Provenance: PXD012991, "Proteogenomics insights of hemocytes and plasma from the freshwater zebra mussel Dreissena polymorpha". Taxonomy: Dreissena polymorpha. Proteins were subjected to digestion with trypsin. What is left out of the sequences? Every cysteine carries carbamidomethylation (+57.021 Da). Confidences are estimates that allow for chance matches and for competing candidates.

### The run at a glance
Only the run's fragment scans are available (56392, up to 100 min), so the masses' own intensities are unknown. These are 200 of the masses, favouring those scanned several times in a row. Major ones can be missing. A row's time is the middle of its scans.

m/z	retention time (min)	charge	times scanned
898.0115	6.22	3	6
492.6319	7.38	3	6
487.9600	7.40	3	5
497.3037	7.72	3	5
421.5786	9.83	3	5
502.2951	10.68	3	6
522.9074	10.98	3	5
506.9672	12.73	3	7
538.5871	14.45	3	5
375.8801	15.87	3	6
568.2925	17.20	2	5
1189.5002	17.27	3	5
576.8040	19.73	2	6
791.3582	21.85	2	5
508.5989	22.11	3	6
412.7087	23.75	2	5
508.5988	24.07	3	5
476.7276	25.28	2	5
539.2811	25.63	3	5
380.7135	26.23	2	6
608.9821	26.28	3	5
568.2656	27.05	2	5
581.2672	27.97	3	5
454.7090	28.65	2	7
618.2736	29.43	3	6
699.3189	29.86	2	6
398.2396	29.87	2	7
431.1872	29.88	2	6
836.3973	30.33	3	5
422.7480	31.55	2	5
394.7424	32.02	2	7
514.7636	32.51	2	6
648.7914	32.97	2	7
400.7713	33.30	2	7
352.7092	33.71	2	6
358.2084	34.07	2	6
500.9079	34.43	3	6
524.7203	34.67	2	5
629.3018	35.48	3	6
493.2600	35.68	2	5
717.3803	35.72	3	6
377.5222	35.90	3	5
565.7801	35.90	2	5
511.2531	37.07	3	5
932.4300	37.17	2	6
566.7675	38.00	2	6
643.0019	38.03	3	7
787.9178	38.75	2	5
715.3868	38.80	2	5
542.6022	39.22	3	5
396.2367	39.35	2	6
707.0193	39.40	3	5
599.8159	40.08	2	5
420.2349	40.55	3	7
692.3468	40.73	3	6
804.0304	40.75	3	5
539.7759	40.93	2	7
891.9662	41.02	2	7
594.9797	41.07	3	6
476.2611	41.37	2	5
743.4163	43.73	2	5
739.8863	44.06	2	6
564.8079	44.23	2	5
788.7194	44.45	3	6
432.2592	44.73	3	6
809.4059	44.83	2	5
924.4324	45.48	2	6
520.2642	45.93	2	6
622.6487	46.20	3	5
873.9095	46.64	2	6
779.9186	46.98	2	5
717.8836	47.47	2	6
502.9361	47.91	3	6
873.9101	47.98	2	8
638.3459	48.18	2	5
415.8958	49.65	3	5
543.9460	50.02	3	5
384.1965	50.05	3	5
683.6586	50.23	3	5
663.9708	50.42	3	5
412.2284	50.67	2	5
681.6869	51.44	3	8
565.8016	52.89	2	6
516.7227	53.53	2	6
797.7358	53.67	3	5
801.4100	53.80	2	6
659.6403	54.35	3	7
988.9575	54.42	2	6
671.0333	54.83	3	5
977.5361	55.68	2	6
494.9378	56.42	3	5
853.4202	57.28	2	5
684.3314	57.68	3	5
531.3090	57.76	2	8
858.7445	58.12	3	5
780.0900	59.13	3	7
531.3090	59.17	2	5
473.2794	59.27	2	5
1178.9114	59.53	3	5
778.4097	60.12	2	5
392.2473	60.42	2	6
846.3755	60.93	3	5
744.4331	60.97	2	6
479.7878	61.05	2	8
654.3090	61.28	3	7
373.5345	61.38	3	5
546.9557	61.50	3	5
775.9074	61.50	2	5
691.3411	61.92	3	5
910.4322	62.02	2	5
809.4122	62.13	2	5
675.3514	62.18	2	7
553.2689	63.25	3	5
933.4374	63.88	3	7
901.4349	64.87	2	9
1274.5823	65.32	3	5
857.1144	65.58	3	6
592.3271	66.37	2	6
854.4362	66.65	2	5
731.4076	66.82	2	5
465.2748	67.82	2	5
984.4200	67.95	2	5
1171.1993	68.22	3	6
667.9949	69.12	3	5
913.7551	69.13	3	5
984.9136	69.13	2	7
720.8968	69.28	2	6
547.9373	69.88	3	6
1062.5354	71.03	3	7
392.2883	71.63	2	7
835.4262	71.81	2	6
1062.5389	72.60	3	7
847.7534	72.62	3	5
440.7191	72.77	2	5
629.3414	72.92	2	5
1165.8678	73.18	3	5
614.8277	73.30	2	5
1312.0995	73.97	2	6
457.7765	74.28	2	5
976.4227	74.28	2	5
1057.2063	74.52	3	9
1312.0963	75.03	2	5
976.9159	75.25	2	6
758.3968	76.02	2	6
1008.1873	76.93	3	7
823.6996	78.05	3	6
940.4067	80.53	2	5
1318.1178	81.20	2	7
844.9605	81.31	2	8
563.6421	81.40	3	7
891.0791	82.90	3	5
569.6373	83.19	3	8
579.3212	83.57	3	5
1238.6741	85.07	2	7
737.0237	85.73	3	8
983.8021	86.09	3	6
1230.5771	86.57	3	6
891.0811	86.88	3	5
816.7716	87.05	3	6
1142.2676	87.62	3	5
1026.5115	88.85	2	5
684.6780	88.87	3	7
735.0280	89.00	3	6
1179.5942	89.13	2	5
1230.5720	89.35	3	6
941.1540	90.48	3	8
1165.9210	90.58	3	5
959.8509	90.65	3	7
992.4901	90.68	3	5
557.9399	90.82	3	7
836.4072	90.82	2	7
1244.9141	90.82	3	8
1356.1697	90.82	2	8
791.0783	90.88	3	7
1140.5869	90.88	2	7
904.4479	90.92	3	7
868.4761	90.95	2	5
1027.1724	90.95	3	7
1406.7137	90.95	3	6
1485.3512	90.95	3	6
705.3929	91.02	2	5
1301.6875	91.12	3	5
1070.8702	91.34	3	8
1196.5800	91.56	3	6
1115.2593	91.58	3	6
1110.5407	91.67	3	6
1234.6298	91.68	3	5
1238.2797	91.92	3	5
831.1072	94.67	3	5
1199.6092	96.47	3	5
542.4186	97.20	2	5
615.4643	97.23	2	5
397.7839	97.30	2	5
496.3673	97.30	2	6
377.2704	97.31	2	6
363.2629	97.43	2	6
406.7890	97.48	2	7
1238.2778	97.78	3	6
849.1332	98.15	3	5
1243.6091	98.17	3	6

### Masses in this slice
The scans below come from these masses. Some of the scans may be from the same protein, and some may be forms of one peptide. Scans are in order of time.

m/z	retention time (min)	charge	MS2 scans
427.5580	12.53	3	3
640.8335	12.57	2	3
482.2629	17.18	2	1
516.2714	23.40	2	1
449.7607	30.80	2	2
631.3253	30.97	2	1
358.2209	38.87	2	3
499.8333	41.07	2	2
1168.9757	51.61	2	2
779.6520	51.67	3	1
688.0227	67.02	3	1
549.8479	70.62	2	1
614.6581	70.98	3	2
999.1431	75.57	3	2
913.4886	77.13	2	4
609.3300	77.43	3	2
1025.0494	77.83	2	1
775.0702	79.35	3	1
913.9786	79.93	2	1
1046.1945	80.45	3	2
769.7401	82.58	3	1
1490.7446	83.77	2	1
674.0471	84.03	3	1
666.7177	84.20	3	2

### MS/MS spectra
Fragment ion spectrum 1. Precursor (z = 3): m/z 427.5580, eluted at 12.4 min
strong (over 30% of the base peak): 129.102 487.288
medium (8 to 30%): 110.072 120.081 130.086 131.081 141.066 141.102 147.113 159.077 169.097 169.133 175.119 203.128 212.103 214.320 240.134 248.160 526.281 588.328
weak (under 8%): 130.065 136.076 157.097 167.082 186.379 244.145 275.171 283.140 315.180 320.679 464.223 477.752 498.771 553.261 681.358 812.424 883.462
Fragment matches: [(147.113, "y1"), (248.160, "y2"), (487.288, "y5"), (244.145, "y5(2+)"), (588.328, "y6"), (812.424, "y8"), (883.462, "y9"), (477.752, "y10(2+)"), (526.281, "y11(2+)"), (159.077, "b2"), (129.102, "y1-18"), (130.086, "y1-17"), (141.066, "b2-18"), (212.103, "b3-18"), (131.081, "a2"), (141.102, "internal AP-28"), (169.097, "internal AP"), (240.134, "internal APA"), (464.223, "internal PAASH"), (110.072, "imm H")]
Shortlist:
1) ASAPAASHTPAATK (0.99)
Source protein: Coronin (DPMN_178952, A0A9D4EDQ1)

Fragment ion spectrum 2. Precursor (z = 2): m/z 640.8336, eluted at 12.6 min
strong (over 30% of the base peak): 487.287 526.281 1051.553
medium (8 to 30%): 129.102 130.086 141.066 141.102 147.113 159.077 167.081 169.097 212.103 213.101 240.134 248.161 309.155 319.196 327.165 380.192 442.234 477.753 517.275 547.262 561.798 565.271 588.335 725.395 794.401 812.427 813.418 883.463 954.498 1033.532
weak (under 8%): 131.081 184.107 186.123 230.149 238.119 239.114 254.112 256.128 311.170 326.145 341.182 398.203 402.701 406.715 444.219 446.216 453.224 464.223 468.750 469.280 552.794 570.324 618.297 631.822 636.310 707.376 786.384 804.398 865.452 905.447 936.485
Same neutral mass as scan 1, in a different charge state and at about the same time. Recurring here: that scan's y1, y2, y5, y6, y8, y9, y10(2+) and y11(2+).
Fragment matches: [(147.113, "y1"), (248.161, "y2"), (319.196, "y3"), (487.287, "y5"), (588.335, "y6"), (725.395, "y7"), (812.427, "y8"), (406.715, "y8(2+)"), (883.463, "y9"), (442.234, "y9(2+)"), (954.498, "y10"), (477.753, "y10(2+)"), (1051.553, "y11"), (526.281, "y11(2+)"), (561.798, "y12(2+)"), (159.077, "b2"), (327.165, "b4"), (398.203, "b5"), (446.216, "b10(2+)"), (129.102, "y1-18"), (130.086, "y1-17"), (230.149, "y2-18"), (469.280, "y5-18"), (570.324, "y6-18"), (707.376, "y7-18"), (865.452, "y9-18"), (936.485, "y10-18"), (468.750, "y10-18(2+)"), (1033.532, "y11-18"), (517.275, "y11-18(2+)"), (552.794, "y12-18(2+)"), (141.066, "b2-18"), (212.103, "b3-18"), (309.155, "b4-18"), (380.192, "b5-18"), (131.081, "a2"), (631.822, "precursor-18(2+)"), (141.102, "internal AP-28"), (169.097, "internal AP"), (238.119, "internal SAP-18"), (239.114, "internal HT"), (240.134, "internal APA"), (256.128, "internal SAP"), (311.170, "internal APAA"), (326.145, "internal SHT"), (341.182, "internal TPAA"), (464.223, "internal PAASH"), (565.271, "internal PAASHT")]
Shortlist:
1) ASAPAASHTPAATK (0.99)
Source protein: Coronin (DPMN_178952, A0A9D4EDQ1)

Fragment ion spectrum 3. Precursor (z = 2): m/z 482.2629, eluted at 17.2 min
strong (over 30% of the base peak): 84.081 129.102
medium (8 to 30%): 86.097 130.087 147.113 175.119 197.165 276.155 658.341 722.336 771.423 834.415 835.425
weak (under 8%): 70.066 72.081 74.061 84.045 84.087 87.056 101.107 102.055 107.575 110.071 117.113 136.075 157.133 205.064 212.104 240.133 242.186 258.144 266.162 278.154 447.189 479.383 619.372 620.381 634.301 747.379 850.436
Fragment matches: [(147.113, "y1"), (276.155, "y2"), (722.336, "y6"), (835.425, "y7"), (242.186, "b2"), (129.102, "y1-18"), (130.087, "y1-17"), (258.144, "y2-18"), (658.341, "y6-64"), (771.423, "y7-64"), (101.107, "a1"), (447.189, "internal GM[+15.9949]LE"), (84.045, "imm E-18"), (84.081, "imm K-17"), (86.097, "imm L/I"), (102.055, "imm E")]
Shortlist:
1) KIGM[+15.9949]LEEK (0.80)
2) anything else (0.20)
Source protein: Coronin (DPMN_178952, A0A9D4EDQ1), if the peptide is right

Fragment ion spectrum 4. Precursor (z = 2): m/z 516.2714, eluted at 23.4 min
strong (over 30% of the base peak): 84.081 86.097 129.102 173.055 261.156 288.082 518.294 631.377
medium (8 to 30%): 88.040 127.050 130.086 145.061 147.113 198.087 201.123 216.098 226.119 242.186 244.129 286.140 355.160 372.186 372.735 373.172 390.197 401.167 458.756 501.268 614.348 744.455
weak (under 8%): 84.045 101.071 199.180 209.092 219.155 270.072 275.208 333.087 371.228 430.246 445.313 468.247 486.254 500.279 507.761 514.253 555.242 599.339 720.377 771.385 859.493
Fragment matches: [(147.113, "y1"), (261.156, "y2"), (390.197, "y3"), (518.294, "y4"), (631.377, "y5"), (744.455, "y6"), (372.735, "y6(2+)"), (859.493, "y7"), (430.246, "y7(2+)"), (458.756, "y8(2+)"), (173.055, "b2"), (288.082, "b3"), (401.167, "b4"), (514.253, "b5"), (771.385, "b7"), (129.102, "y1-18"), (130.086, "y1-17"), (244.129, "y2-17"), (372.186, "y3-18"), (373.172, "y3-17"), (500.279, "y4-18"), (501.268, "y4-17"), (614.348, "y5-17"), (270.072, "b3-18"), (88.040, "a1"), (145.061, "a2"), (486.254, "a5"), (507.761, "precursor-17(2+)"), (242.186, "internal LK"), (286.140, "internal GDL"), (371.228, "internal LKE"), (84.045, "imm E-18"), (84.081, "imm K-17"), (86.097, "imm L/I")]
Shortlist:
1) DGDLLKENK (0.99)
Source protein: Coronin (DPMN_178952, A0A9D4EDQ1)

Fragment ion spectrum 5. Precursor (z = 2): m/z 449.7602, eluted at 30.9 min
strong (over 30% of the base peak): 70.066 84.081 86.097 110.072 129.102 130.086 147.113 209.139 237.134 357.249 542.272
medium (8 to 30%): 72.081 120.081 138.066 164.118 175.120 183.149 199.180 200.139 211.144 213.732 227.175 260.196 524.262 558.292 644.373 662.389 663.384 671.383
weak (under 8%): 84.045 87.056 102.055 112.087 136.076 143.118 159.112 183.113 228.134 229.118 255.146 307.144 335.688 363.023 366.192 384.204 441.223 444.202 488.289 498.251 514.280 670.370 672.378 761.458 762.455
Fragment matches: [(147.113, "y1"), (260.196, "y2"), (357.249, "y3"), (662.389, "y6"), (761.458, "y7"), (237.134, "b2"), (384.204, "b3"), (441.223, "b4"), (542.272, "b5"), (129.102, "y1-18"), (130.086, "y1-17"), (644.373, "y6-18"), (366.192, "b3-18"), (524.262, "b5-18"), (209.139, "a2"), (514.280, "a5"), (183.149, "internal PL-28"), (211.144, "internal PL"), (70.066, "imm P"), (72.081, "imm V"), (84.081, "imm K-17"), (86.097, "imm L/I"), (110.072, "imm H"), (120.081, "imm F")]
Shortlist:
1) HVFGTPLK (0.99)
Source protein: Coronin (DPMN_178952, A0A9D4EDQ1)

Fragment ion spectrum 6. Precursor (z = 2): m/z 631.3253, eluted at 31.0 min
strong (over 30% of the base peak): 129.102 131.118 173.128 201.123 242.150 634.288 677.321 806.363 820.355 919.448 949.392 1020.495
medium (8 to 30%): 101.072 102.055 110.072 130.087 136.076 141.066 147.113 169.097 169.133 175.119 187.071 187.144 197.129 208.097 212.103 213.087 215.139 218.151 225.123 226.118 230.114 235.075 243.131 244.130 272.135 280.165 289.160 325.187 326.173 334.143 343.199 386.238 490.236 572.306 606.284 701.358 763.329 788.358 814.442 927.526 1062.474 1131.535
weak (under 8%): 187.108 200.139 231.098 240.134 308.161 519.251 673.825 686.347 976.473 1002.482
Fragment matches: [(175.119, "y1"), (289.160, "y2"), (519.251, "y4"), (606.284, "y5"), (677.321, "y6"), (806.363, "y7"), (919.448, "y8"), (1020.495, "y9"), (242.150, "b2"), (343.199, "b3"), (272.135, "y2-17"), (788.358, "y7-18"), (1002.482, "y9-18"), (1131.535, "y10-17"), (225.123, "b2-17"), (325.187, "b3-18"), (326.173, "b3-17"), (101.072, "imm Q"), (102.055, "imm E")]
Shortlist:
1) LQTLEASTENR (0.99)
Source protein: Coronin (DPMN_178952, A0A9D4EDQ1)
Probable co-eluting peptide: SLLEGEGSSGGGGR [z=2] - b2 201.123, y6 490.236, y8 634.288, y9 763.329, y10 820.355, y11 949.392, y12 1062.474

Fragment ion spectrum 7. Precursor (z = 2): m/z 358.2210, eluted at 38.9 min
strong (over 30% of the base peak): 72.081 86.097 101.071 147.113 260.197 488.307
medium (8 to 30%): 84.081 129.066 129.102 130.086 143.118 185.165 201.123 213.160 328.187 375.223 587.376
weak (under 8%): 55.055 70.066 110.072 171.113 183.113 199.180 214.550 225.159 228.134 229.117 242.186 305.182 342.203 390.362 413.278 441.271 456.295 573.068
Fragment matches: [(147.113, "y1"), (260.197, "y2"), (375.223, "y3"), (488.307, "y4"), (587.376, "y5"), (129.066, "b2"), (228.134, "b3"), (129.102, "y1-18"), (130.086, "y1-17"), (242.186, "y2-18"), (101.071, "a2"), (143.118, "internal AV-28"), (171.113, "internal AV"), (185.165, "internal VL-28"), (201.123, "internal LD-28"), (213.160, "internal VL"), (229.117, "internal LD"), (328.187, "internal VLD"), (342.203, "internal LDI"), (441.271, "internal VLDI"), (72.081, "imm V"), (84.081, "imm K-17"), (86.097, "imm L/I")]
Shortlist:
1) GAVLDIK (0.85)
2) anything else (0.15)
Source protein: Coronin (DPMN_178952, A0A9D4EDQ1)

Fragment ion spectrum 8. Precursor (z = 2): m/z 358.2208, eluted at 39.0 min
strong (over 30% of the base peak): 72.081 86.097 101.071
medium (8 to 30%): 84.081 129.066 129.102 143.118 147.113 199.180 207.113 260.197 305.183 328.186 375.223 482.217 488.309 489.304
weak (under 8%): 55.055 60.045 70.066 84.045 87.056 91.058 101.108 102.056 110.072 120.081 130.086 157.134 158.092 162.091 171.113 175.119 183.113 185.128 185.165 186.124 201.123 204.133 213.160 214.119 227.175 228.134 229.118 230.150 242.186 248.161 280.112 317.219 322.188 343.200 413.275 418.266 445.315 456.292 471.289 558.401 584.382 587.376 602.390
Same precursor as scan 7 and at about the same time. Shared peaks include scan 7's b2, b3, y1, y2, y3, y4 and y5.
Fragment matches: [(147.113, "y1"), (260.197, "y2"), (375.223, "y3"), (488.309, "y4"), (587.376, "y5"), (129.066, "b2"), (228.134, "b3"), (129.102, "y1-18"), (130.086, "y1-17"), (242.186, "y2-18"), (101.071, "a2"), (143.118, "internal AV-28"), (171.113, "internal AV"), (185.165, "internal VL-28"), (201.123, "internal LD-28"), (213.160, "internal VL"), (229.118, "internal LD"), (328.186, "internal VLD"), (72.081, "imm V"), (84.081, "imm K-17"), (86.097, "imm L/I"), (101.108, "imm K")]
Shortlist:
1) GAVLDIK (0.80)
2) anything else (0.20)
Source protein: Coronin (DPMN_178952, A0A9D4EDQ1), if the peptide is right

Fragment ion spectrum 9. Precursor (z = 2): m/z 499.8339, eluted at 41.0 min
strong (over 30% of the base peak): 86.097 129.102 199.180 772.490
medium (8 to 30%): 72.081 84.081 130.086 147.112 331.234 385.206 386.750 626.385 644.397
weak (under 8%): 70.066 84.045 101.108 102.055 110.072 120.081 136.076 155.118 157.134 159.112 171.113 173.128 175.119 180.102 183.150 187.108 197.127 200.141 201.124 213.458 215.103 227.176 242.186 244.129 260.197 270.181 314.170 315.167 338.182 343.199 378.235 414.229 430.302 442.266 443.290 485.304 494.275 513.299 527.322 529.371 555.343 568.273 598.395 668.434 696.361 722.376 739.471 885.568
Fragment matches: [(147.112, "y1"), (260.197, "y2"), (331.234, "y3"), (430.302, "y4"), (529.371, "y5"), (644.397, "y6"), (772.490, "y7"), (386.750, "y7(2+)"), (885.568, "y8"), (443.290, "y8(2+)"), (227.176, "b2"), (668.434, "b6"), (739.471, "b7"), (129.102, "y1-18"), (130.086, "y1-17"), (242.186, "y2-18"), (626.385, "y6-18"), (378.235, "y7-17(2+)"), (199.180, "a2"), (171.113, "internal VA"), (187.108, "internal DV-28"), (215.103, "internal DV"), (244.129, "internal KD"), (270.181, "internal VVA"), (314.170, "internal DVV"), (343.199, "internal KDV"), (385.206, "internal DVVA"), (442.266, "internal KDVV"), (72.081, "imm V"), (84.081, "imm K-17"), (86.097, "imm L/I"), (101.108, "imm K")]
Shortlist:
1) LIKDVVALK (0.99)
Source protein: Coronin (DPMN_178952, A0A9D4EDQ1)

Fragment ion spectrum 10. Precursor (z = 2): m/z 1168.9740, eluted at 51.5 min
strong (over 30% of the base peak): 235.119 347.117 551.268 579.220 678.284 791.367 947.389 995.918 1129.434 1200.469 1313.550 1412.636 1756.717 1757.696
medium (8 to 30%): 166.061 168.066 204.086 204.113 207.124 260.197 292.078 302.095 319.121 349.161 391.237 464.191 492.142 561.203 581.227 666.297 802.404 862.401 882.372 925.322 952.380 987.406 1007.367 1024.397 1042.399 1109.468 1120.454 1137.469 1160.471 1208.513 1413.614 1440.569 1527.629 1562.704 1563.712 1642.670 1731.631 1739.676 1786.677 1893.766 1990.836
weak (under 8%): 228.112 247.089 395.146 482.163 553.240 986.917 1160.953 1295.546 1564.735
Fragment matches: [(260.197, "y2"), (391.237, "y3"), (551.268, "y4"), (666.297, "y5"), (882.372, "y7"), (1042.399, "y8"), (1129.434, "y9"), (1200.469, "y10"), (1313.550, "y11"), (1642.670, "y14"), (1756.717, "y15"), (1893.766, "y16"), (947.389, "y16(2+)"), (1990.836, "y17"), (995.918, "y17(2+)"), (347.117, "b2"), (581.227, "b4"), (925.322, "b7"), (1024.397, "b8"), (1137.469, "b9"), (1208.513, "b10"), (1295.546, "b11"), (1786.677, "b15"), (1739.676, "y15-17"), (986.917, "y17-18(2+)"), (987.406, "y17-17(2+)"), (1007.367, "b8-17"), (1120.454, "b9-17"), (319.121, "a2"), (1160.471, "precursor-17(2+)"), (207.124, "internal PH-28"), (235.119, "internal PH"), (292.078, "internal CM"), (349.161, "internal PHN"), (464.191, "internal PHND"), (482.163, "internal HNDD"), (492.142, "internal CSED"), (678.284, "internal PHNDDV")]
Shortlist:
1) WCPHNDDVIASCSEDCMIK (0.99)
Source protein: Coronin (DPMN_178952, A0A9D4EDQ1)

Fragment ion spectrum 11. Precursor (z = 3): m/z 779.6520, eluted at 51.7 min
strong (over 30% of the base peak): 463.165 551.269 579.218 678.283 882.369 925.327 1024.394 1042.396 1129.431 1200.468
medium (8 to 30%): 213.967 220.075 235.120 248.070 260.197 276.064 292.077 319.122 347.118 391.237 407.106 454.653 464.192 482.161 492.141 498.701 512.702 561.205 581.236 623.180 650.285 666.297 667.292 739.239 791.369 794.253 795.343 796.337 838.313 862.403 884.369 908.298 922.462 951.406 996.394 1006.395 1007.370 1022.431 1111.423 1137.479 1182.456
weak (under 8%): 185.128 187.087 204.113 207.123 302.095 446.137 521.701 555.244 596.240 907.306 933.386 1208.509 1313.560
Same neutral mass as scan 10, at another charge and at about the same time. The peaks in common include scan 10's y3, y4, y5, y7, y8, y9, y10 and y11.
Fragment matches: [(260.197, "y2"), (391.237, "y3"), (551.269, "y4"), (666.297, "y5"), (795.343, "y6"), (882.369, "y7"), (1042.396, "y8"), (521.701, "y8(2+)"), (1129.431, "y9"), (1200.468, "y10"), (1313.560, "y11"), (347.118, "b2"), (581.236, "b4"), (925.327, "b7"), (463.165, "b7(2+)"), (1024.394, "b8"), (512.702, "b8(2+)"), (1137.479, "b9"), (1208.509, "b10"), (1111.423, "y9-18"), (1182.456, "y10-18"), (907.306, "b7-18"), (908.298, "b7-17"), (454.653, "b7-17(2+)"), (1006.395, "b8-18"), (1007.370, "b8-17"), (596.240, "b10-17(2+)"), (319.122, "a2"), (996.394, "a8"), (185.128, "internal IA"), (207.123, "internal PH-28"), (220.075, "internal SC-28"), (235.120, "internal PH"), (248.070, "internal SC"), (276.064, "internal DC"), (292.077, "internal CM"), (407.106, "internal DCM"), (464.192, "internal PHND"), (482.161, "internal HNDD"), (492.141, "internal CSED"), (579.218, "internal PHNDD"), (678.283, "internal PHNDDV")]
Shortlist:
1) WCPHNDDVIASCSEDCMIK (0.99)
Source protein: Coronin (DPMN_178952, A0A9D4EDQ1)

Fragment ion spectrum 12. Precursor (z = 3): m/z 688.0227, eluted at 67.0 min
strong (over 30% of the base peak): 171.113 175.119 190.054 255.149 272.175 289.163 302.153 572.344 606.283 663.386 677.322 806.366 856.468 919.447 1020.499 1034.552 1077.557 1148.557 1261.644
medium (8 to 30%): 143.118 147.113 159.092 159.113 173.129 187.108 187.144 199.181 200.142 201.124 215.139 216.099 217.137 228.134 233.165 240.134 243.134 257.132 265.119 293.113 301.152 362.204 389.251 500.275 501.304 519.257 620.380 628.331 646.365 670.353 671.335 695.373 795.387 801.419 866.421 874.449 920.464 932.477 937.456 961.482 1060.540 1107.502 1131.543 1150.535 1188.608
Compared with scan 6, this peptide measures about 800.41 Da heavier. Recurring here: that scan's y1, y2, y4, y5, y6, y7, y8 and y9.
Fragment matches: [(175.119, "y1"), (289.163, "y2"), (519.257, "y4"), (606.283, "y5"), (677.322, "y6"), (806.366, "y7"), (919.447, "y8"), (1020.499, "y9"), (1148.557, "y10"), (1261.644, "y11"), (695.373, "y12(2+)"), (171.113, "b2"), (302.153, "b3"), (801.419, "b7"), (143.118, "a2"), (500.275, "internal LEEK")]
Shortlist:
1) IGMLEEKLQTLEASTENR (0.99)
Source protein: Coronin (DPMN_178952, A0A9D4EDQ1)

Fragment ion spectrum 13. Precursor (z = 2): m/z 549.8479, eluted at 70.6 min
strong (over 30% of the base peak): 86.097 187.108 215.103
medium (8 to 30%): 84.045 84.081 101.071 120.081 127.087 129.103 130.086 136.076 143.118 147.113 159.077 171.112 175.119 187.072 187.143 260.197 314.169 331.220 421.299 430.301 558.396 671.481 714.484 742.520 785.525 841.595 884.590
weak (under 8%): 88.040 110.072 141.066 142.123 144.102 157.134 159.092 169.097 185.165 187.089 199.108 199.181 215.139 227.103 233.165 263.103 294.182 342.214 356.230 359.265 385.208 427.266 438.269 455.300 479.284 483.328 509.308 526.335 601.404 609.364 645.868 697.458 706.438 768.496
Fragment matches: [(147.113, "y1"), (260.197, "y2"), (359.265, "y3"), (430.301, "y4"), (601.404, "y5"), (714.484, "y6"), (785.525, "y7"), (884.590, "y8"), (215.103, "b2"), (314.169, "b3"), (385.208, "b4"), (129.103, "y1-18"), (130.086, "y1-17"), (697.458, "y6-17"), (768.496, "y7-17"), (88.040, "a1"), (187.108, "a2"), (143.118, "internal VA-28"), (171.112, "internal VA"), (342.214, "internal K[+43.0058]AV"), (356.230, "internal ALK[+43.0058]"), (427.266, "internal ALK[+43.0058]A"), (455.300, "internal VALK[+43.0058]"), (84.081, "imm K-17"), (86.097, "imm L/I")]
Shortlist:
1) DVVALK[+43.0058]AVIK (0.90)
Source protein: Coronin (DPMN_178952, A0A9D4EDQ1)

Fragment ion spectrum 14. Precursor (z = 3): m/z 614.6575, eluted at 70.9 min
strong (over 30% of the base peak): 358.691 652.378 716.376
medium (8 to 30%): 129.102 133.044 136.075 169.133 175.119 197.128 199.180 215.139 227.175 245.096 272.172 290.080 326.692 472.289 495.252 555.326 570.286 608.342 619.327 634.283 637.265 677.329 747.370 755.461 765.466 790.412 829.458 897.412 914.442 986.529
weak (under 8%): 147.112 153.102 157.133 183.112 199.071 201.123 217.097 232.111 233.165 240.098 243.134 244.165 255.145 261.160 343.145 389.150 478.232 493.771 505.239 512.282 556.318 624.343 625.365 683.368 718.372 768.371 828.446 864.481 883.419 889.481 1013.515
Fragment matches: [(175.119, "y1"), (272.172, "y2"), (472.289, "y4"), (619.327, "y5"), (716.376, "y6"), (358.691, "y6(2+)"), (829.458, "y7"), (227.175, "b2"), (512.282, "b5"), (625.365, "b6"), (914.442, "b8"), (1013.515, "b9"), (255.145, "y2-17"), (555.326, "y5-64"), (652.378, "y6-64"), (326.692, "y6-64(2+)"), (765.466, "y7-64"), (495.252, "b5-17"), (608.342, "b6-17"), (768.371, "b7-17"), (897.412, "b8-17"), (199.180, "a2"), (389.150, "internal CEV"), (133.044, "imm C(cam)")]
Shortlist:
1) LLNNGLCEVIPM[+15.9949]TVPR (0.99)
Source protein: Coronin (DPMN_178952, A0A9D4EDQ1)

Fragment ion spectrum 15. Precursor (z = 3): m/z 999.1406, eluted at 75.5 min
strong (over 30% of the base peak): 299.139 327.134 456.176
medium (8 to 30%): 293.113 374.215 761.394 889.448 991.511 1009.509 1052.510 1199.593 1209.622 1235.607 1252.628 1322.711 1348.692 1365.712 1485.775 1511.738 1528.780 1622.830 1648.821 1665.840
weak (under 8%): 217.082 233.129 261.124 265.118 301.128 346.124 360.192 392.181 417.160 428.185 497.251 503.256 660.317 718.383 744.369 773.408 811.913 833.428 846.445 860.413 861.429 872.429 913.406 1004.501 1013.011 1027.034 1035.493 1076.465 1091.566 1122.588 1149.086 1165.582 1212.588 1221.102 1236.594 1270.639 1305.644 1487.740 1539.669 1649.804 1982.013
Fragment matches: none
Shortlist: no reliable match

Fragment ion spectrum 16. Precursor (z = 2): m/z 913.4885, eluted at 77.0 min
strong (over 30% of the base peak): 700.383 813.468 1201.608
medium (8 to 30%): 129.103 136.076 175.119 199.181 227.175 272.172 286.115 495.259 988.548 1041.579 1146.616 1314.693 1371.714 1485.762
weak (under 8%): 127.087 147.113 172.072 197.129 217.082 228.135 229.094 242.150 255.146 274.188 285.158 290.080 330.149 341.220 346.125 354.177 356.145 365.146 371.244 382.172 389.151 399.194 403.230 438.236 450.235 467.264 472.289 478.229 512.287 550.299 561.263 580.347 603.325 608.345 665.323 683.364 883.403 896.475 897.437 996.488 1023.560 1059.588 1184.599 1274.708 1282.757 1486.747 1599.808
Relative to scan 14, the neutral mass is about 15.99 Da lighter. The peaks in common include scan 14's b2, b5, y1, y2 and y4. Shifted by that mass: scan 14's y5 to 603.325, y6 to 700.383, y7 to 813.468.
Fragment matches: [(175.119, "y1"), (272.172, "y2"), (371.244, "y3"), (472.289, "y4"), (603.325, "y5"), (700.383, "y6"), (813.468, "y7"), (1041.579, "y9"), (1201.608, "y10"), (1314.693, "y11"), (1371.714, "y12"), (1485.762, "y13"), (1599.808, "y14"), (227.175, "b2"), (341.220, "b3"), (512.287, "b5"), (255.146, "y2-17"), (1023.560, "y9-18"), (438.236, "b4-17"), (495.259, "b5-17"), (608.345, "b6-17"), (996.488, "b9-17"), (199.181, "a2"), (172.072, "internal NG"), (197.129, "internal VP"), (228.135, "internal LN"), (229.094, "internal NN"), (285.158, "internal NGL"), (286.115, "internal NNG"), (290.080, "internal CE"), (330.149, "internal PMT"), (389.151, "internal CEV")]
Shortlist:
1) LLNNGLCEVIPMTVPR (0.99)
Source protein: Coronin (DPMN_178952, A0A9D4EDQ1)

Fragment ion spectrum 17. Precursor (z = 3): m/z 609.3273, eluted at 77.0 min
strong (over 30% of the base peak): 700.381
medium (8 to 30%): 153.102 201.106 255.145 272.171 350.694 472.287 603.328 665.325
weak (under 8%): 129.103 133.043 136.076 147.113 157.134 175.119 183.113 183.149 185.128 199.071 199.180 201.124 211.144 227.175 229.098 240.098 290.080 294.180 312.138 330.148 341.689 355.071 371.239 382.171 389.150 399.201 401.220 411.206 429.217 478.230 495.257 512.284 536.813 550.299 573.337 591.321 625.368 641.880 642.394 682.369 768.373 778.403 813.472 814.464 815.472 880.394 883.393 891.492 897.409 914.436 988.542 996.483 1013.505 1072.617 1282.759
The same neutral mass as scan 16, at another charge and at about the same time. Shared peaks include scan 16's b5, y1, y2, y3, y4, y5, y6 and y7.
Fragment matches: [(175.119, "y1"), (272.171, "y2"), (371.239, "y3"), (472.287, "y4"), (603.328, "y5"), (700.381, "y6"), (350.694, "y6(2+)"), (813.472, "y7"), (227.175, "b2"), (512.284, "b5"), (625.368, "b6"), (914.436, "b8"), (1013.505, "b9"), (255.145, "y2-17"), (682.369, "y6-18"), (341.689, "y6-18(2+)"), (495.257, "b5-17"), (768.373, "b7-17"), (897.409, "b8-17"), (996.483, "b9-17"), (199.180, "a2"), (183.113, "internal TV-18"), (183.149, "internal IP-28"), (201.124, "internal TV"), (211.144, "internal IP"), (290.080, "internal CE"), (312.138, "internal PMT-18"), (330.148, "internal PMT"), (389.150, "internal CEV"), (399.201, "internal LNNG"), (429.217, "internal PMTV"), (133.043, "imm C(cam)")]
Shortlist:
1) LLNNGLCEVIPMTVPR (0.99)
Source protein: Coronin (DPMN_178952, A0A9D4EDQ1)

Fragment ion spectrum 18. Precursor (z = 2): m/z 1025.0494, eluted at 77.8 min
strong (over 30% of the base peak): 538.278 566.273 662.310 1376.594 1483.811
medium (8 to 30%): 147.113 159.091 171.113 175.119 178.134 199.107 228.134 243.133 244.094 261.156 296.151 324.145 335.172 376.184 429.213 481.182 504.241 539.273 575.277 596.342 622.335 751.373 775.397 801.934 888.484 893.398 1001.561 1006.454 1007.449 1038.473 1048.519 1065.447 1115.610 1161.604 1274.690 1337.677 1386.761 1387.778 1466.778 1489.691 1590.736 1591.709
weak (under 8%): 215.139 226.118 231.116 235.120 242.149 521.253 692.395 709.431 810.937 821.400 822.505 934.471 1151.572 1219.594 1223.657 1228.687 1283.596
Fragment matches: [(147.113, "y1"), (261.156, "y2"), (376.184, "y3"), (504.241, "y5"), (575.277, "y6"), (662.310, "y7"), (775.397, "y8"), (888.484, "y9"), (1001.561, "y10"), (1115.610, "y11"), (1228.687, "y12"), (1386.761, "y14"), (1483.811, "y15"), (810.937, "y16(2+)"), (243.133, "b2"), (429.213, "b3"), (566.273, "b4"), (821.400, "b7"), (934.471, "b8"), (1048.519, "b9"), (1161.604, "b10"), (1274.690, "b11"), (1387.778, "b12"), (801.934, "b15(2+)"), (1466.778, "y15-17"), (215.139, "a2"), (538.278, "a4"), (228.134, "internal LN"), (235.120, "internal HP"), (244.094, "internal GAD"), (296.151, "internal WH-28"), (324.145, "internal WH"), (596.342, "internal PSALNI"), (159.091, "imm W")]
Shortlist:
1) IEWHPSALNILLSAGADNK (0.90)
Source protein: Coronin (DPMN_178952, A0A9D4EDQ1)

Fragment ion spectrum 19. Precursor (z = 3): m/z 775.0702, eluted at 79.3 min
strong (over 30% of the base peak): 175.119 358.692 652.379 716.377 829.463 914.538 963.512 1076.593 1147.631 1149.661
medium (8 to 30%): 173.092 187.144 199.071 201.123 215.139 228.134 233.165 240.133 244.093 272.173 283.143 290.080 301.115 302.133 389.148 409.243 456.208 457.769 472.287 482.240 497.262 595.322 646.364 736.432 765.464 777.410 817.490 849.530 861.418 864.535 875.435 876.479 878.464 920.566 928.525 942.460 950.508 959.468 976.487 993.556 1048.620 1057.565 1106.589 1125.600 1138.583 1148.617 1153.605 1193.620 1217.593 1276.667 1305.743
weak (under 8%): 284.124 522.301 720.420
Against scan 14, the neutral mass is about 481.24 Da heavier. Shared peaks include that scan's y1, y2, y4, y6, y6(2+) and y7. Shifted by that mass: that scan's b6 to 1106.589 (b9 here).
Fragment matches: [(175.119, "y1"), (272.173, "y2"), (472.287, "y4"), (716.377, "y6"), (358.692, "y6(2+)"), (829.463, "y7"), (928.525, "y8"), (1057.565, "y9"), (1217.593, "y10"), (482.240, "b3"), (595.322, "b4"), (497.262, "b8(2+)"), (1106.589, "b9"), (228.134, "y4-17(2+)"), (652.379, "y6-64"), (765.464, "y7-64"), (864.535, "y8-64"), (1153.605, "y10-64"), (976.487, "b8-17"), (283.143, "a2"), (389.148, "internal CEV")]
Shortlist:
1) FYK[+43.0058]LLNNGLCEVIPM[+15.9949]TVPR (0.75)
2) [+43.0058]-FYKLLNNGLCEVIPM[+15.9949]TVPR (0.10)
Source protein: Coronin (DPMN_178952, A0A9D4EDQ1)

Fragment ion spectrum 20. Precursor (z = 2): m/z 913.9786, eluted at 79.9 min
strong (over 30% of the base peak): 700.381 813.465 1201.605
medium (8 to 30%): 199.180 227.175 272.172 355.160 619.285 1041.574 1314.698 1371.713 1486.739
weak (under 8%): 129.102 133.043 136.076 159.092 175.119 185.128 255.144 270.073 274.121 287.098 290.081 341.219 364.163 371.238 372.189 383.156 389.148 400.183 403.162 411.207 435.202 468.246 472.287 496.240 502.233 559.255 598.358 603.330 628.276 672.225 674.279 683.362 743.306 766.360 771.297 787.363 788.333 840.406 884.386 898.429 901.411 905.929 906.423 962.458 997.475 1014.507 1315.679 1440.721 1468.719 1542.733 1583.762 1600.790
Compared with scan 16, the neutral mass is about 0.98 Da heavier. Shared peaks include scan 16's y4, y5, y6, y7, y9, y10, y11 and y12. Moved by the same mass: that scan's y13 to 1486.739, y14 to 1600.790.
Fragment matches: [(175.119, "y1"), (272.172, "y2"), (371.238, "y3"), (472.287, "y4"), (603.330, "y5"), (700.381, "y6"), (813.465, "y7"), (1041.574, "y9"), (1201.605, "y10"), (1314.698, "y11"), (1371.713, "y12"), (1486.739, "y13"), (1600.790, "y14"), (227.175, "b2"), (341.219, "b3"), (255.144, "y2-17"), (683.362, "y6-17"), (1468.719, "y13-18"), (1583.762, "y14-17"), (496.240, "b5-17"), (997.475, "b9-17"), (199.180, "a2"), (274.121, "internal LC"), (287.098, "internal NN[+0.9840]G"), (290.081, "internal CE"), (389.148, "internal CEV"), (400.183, "internal LNN[+0.9840]G"), (403.162, "internal LCE"), (502.233, "internal LCEV"), (133.043, "imm C(cam)")]
Shortlist:
1) LLNN[+0.9840]GLCEVIPMTVPR (0.99)
Source protein: Coronin (DPMN_178952, A0A9D4EDQ1)

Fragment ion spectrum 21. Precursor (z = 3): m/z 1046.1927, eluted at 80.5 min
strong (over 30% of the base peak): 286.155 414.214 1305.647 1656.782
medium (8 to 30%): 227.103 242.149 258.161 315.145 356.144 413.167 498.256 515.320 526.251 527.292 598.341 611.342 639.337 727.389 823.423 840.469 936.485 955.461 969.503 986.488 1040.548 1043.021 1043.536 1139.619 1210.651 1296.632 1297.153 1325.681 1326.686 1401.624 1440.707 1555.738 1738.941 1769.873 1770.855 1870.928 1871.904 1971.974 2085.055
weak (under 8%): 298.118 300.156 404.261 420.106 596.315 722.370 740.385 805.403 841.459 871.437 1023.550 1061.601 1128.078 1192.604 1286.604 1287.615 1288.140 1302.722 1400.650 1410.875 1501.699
Fragment matches: [(404.261, "y3"), (598.341, "y5"), (727.389, "y6"), (840.469, "y7"), (969.503, "y8"), (1040.548, "y9"), (1139.619, "y10"), (1210.651, "y11"), (1325.681, "y12"), (1440.707, "y13"), (1555.738, "y14"), (1656.782, "y15"), (1769.873, "y16"), (1870.928, "y17"), (1971.974, "y18"), (986.488, "y18(2+)"), (2085.055, "y19"), (1043.021, "y19(2+)"), (1128.078, "y21(2+)"), (1192.604, "y22(2+)"), (1305.647, "y24(2+)"), (286.155, "b2"), (414.214, "b3"), (527.292, "b4"), (1296.632, "y24-18(2+)"), (258.161, "a2"), (227.103, "internal PE"), (242.149, "internal QI"), (300.156, "internal EGI"), (315.145, "internal WQ"), (356.144, "internal PEE"), (413.167, "internal PEEG"), (526.251, "internal PEEGI"), (639.337, "internal PEEGIL"), (1326.686, "y12 isotope")]
Shortlist:
1) VWQIPEEGILTTITDDDAVAELEGHTKR (0.90)
Source protein: Coronin (DPMN_178952, A0A9D4EDQ1)

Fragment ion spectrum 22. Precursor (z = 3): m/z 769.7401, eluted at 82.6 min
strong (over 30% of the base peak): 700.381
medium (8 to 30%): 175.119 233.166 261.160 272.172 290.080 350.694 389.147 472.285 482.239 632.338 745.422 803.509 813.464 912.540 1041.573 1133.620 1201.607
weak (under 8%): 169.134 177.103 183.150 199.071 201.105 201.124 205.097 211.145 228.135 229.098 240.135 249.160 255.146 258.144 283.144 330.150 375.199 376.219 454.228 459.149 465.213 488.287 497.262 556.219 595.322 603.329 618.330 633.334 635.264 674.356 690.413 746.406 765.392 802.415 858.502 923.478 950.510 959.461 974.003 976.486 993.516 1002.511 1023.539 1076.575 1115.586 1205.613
Compared with scan 16, the neutral mass is about 481.24 Da heavier. The peaks in common include that scan's y1, y2, y4, y5, y6, y7, y9 and y10. Shifted by that mass: that scan's b5 to 993.516 (b8 here).
Fragment matches: [(175.119, "y1"), (272.172, "y2"), (472.285, "y4"), (603.329, "y5"), (700.381, "y6"), (350.694, "y6(2+)"), (813.464, "y7"), (912.540, "y8"), (1041.573, "y9"), (1201.607, "y10"), (482.239, "b3"), (595.322, "b4"), (993.516, "b8"), (497.262, "b8(2+)"), (255.146, "y2-17"), (228.135, "y4-17(2+)"), (465.213, "b3-17"), (976.486, "b8-17"), (283.144, "a2"), (183.150, "internal IP-28"), (201.124, "internal TV"), (211.145, "internal IP"), (290.080, "internal CE"), (330.150, "internal PMT"), (389.147, "internal CEV")]
Shortlist:
1) FYK[+43.0058]LLNNGLCEVIPMTVPR (0.75)
2) [+43.0058]-FYKLLNNGLCEVIPMTVPR (0.10)
Source protein: Coronin (DPMN_178952, A0A9D4EDQ1)

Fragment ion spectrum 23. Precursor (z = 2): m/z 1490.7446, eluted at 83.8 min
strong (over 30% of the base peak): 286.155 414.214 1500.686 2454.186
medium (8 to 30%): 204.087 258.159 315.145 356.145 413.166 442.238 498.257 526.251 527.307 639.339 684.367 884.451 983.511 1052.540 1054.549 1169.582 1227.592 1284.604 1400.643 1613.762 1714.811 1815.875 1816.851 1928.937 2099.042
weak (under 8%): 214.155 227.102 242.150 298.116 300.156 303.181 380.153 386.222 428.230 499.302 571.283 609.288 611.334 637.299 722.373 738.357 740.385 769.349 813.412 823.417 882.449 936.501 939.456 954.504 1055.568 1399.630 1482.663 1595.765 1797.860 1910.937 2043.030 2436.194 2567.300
Compared with scan 21, this peptide measures about 156.08 Da lighter. Recurring here: scan 21's b2 and b3. Shifted by that mass: scan 21's y8 to 813.412 (y7 here), y9 to 884.451 (y8 here), y11 to 1054.549 (y10 here), y12 to 1169.582 (y11 here), y13 to 1284.604 (y12 here).
Fragment matches: [(442.238, "y4"), (571.283, "y5"), (684.367, "y6"), (813.412, "y7"), (884.451, "y8"), (983.511, "y9"), (1054.549, "y10"), (1169.582, "y11"), (1284.604, "y12"), (1399.630, "y13"), (1500.686, "y14"), (1613.762, "y15"), (1714.811, "y16"), (1815.875, "y17"), (1928.937, "y18"), (2099.042, "y20"), (2454.186, "y23"), (1227.592, "y23(2+)"), (2567.300, "y24"), (286.155, "b2"), (414.214, "b3"), (882.449, "b7"), (939.456, "b8"), (1052.540, "b9"), (1482.663, "y14-18"), (1595.765, "y15-18"), (1797.860, "y17-18"), (1910.937, "y18-18"), (2436.194, "y23-18"), (258.159, "a2"), (386.222, "a3"), (214.155, "internal QI-28"), (227.102, "internal PE"), (242.150, "internal QI"), (300.156, "internal EGI"), (315.145, "internal WQ"), (356.145, "internal PEE"), (413.166, "internal PEEG"), (428.230, "internal WQI"), (526.251, "internal PEEGI"), (639.339, "internal PEEGIL"), (1400.643, "y13 isotope")]
Shortlist:
1) VWQIPEEGILTTITDDDAVAELEGHTK (0.99)
Source protein: Coronin (DPMN_178952, A0A9D4EDQ1)

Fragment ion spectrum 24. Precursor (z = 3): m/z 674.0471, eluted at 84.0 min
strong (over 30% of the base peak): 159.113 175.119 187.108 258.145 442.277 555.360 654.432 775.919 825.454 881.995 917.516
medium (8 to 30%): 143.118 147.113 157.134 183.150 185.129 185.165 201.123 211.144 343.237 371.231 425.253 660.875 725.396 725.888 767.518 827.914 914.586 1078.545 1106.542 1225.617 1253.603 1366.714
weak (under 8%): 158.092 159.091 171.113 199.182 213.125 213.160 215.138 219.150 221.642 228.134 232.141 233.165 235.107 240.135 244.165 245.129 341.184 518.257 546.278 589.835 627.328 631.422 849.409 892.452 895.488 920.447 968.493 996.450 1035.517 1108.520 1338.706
Fragment matches: none
Shortlist: none found

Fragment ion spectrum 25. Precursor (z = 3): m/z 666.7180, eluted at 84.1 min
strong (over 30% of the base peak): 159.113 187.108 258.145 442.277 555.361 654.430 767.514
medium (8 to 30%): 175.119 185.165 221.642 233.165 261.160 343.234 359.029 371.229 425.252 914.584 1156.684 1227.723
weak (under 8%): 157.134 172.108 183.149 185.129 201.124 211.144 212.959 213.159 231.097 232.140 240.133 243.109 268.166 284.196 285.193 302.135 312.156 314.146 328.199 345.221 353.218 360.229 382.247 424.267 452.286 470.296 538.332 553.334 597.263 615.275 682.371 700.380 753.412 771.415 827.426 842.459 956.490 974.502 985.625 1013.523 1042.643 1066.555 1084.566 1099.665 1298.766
Fragment matches: [(175.119, "y1"), (232.140, "y2"), (345.221, "y3"), (442.277, "y4"), (221.642, "y4(2+)"), (555.361, "y5"), (654.430, "y6"), (767.514, "y7"), (914.584, "y8"), (985.625, "y9"), (1042.643, "y10"), (1099.665, "y11"), (1156.684, "y12"), (1227.723, "y13"), (1298.766, "y14"), (187.108, "b2"), (258.145, "b3"), (371.229, "b4"), (470.296, "b5"), (700.380, "b7"), (842.459, "b9"), (1013.523, "b12"), (1084.566, "b13"), (328.199, "y3-17"), (424.267, "y4-18"), (425.252, "y4-17"), (538.332, "y5-17"), (240.133, "b3-18"), (353.218, "b4-18"), (452.286, "b5-18"), (553.334, "b6-18"), (682.371, "b7-18"), (753.412, "b8-18"), (1066.555, "b13-18"), (159.113, "a2"), (343.234, "a4"), (157.134, "internal AI-28"), (183.149, "internal LP-28"), (185.129, "internal AI"), (185.165, "internal IV-28"), (201.124, "internal VT"), (211.144, "internal LP"), (213.159, "internal IV"), (231.097, "internal TE"), (233.165, "internal FL-28"), (243.109, "internal AGGG"), (261.160, "internal FL"), (268.166, "internal PLG"), (284.196, "internal VAI"), (302.135, "internal TEA"), (360.229, "internal FLV")]
Shortlist:
1) SVAIVTEAAGGGAFLVLPLGR (0.99)
Source protein: Coronin (DPMN_178952, A0A9D4EDQ1)

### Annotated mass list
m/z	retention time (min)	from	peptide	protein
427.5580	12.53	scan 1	ASAPAASHTPAATK	Coronin (A0A9D4EDQ1)
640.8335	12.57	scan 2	ASAPAASHTPAATK	Coronin (A0A9D4EDQ1)
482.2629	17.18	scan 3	KIGM[+15.9949]LEEK (uncertain)	Coronin (A0A9D4EDQ1), if the peptide is right
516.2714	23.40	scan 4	DGDLLKENK	Coronin (A0A9D4EDQ1)
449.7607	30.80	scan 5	HVFGTPLK	Coronin (A0A9D4EDQ1)
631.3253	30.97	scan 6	LQTLEASTENR	Coronin (A0A9D4EDQ1)
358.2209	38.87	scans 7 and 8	GAVLDIK	Coronin (A0A9D4EDQ1)
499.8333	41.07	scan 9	LIKDVVALK	Coronin (A0A9D4EDQ1)
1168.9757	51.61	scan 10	WCPHNDDVIASCSEDCMIK	Coronin (A0A9D4EDQ1)
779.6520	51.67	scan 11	WCPHNDDVIASCSEDCMIK	Coronin (A0A9D4EDQ1)
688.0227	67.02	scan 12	IGMLEEKLQTLEASTENR	Coronin (A0A9D4EDQ1)
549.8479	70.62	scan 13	DVVALK[+43.0058]AVIK	Coronin (A0A9D4EDQ1)
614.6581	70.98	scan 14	LLNNGLCEVIPM[+15.9949]TVPR	Coronin (A0A9D4EDQ1)
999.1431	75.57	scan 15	unknown	-
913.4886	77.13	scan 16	LLNNGLCEVIPMTVPR	Coronin (A0A9D4EDQ1)
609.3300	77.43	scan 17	LLNNGLCEVIPMTVPR	Coronin (A0A9D4EDQ1)
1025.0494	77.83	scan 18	IEWHPSALNILLSAGADNK	Coronin (A0A9D4EDQ1)
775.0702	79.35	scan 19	FYK[+43.0058]LLNNGLCEVIPM[+15.9949]TVPR (site uncertain)	Coronin (A0A9D4EDQ1)
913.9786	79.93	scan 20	LLNN[+0.9840]GLCEVIPMTVPR	Coronin (A0A9D4EDQ1)
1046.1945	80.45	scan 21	VWQIPEEGILTTITDDDAVAELEGHTKR	Coronin (A0A9D4EDQ1)
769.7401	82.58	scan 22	FYK[+43.0058]LLNNGLCEVIPMTVPR (site uncertain)	Coronin (A0A9D4EDQ1)
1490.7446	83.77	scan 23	VWQIPEEGILTTITDDDAVAELEGHTK	Coronin (A0A9D4EDQ1)
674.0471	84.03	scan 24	unknown	-
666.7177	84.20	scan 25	SVAIVTEAAGGGAFLVLPLGR	Coronin (A0A9D4EDQ1)

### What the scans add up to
- Scans 1, 2, 4, 5, 6, 7, 9, 10, 11, 12, 13, 14, 16, 17, 18, 19, 20, 21, 22, 23 and 25: 15 peptides of Coronin (DPMN_178952, A0A9D4EDQ1). These scans cover residues 12-19, 45-65, 81-134, 138-156, 205-213, 334-352, 451-464, 508-520 and 526-543 of its 561 residues. Scans 3 and 8 may belong here too.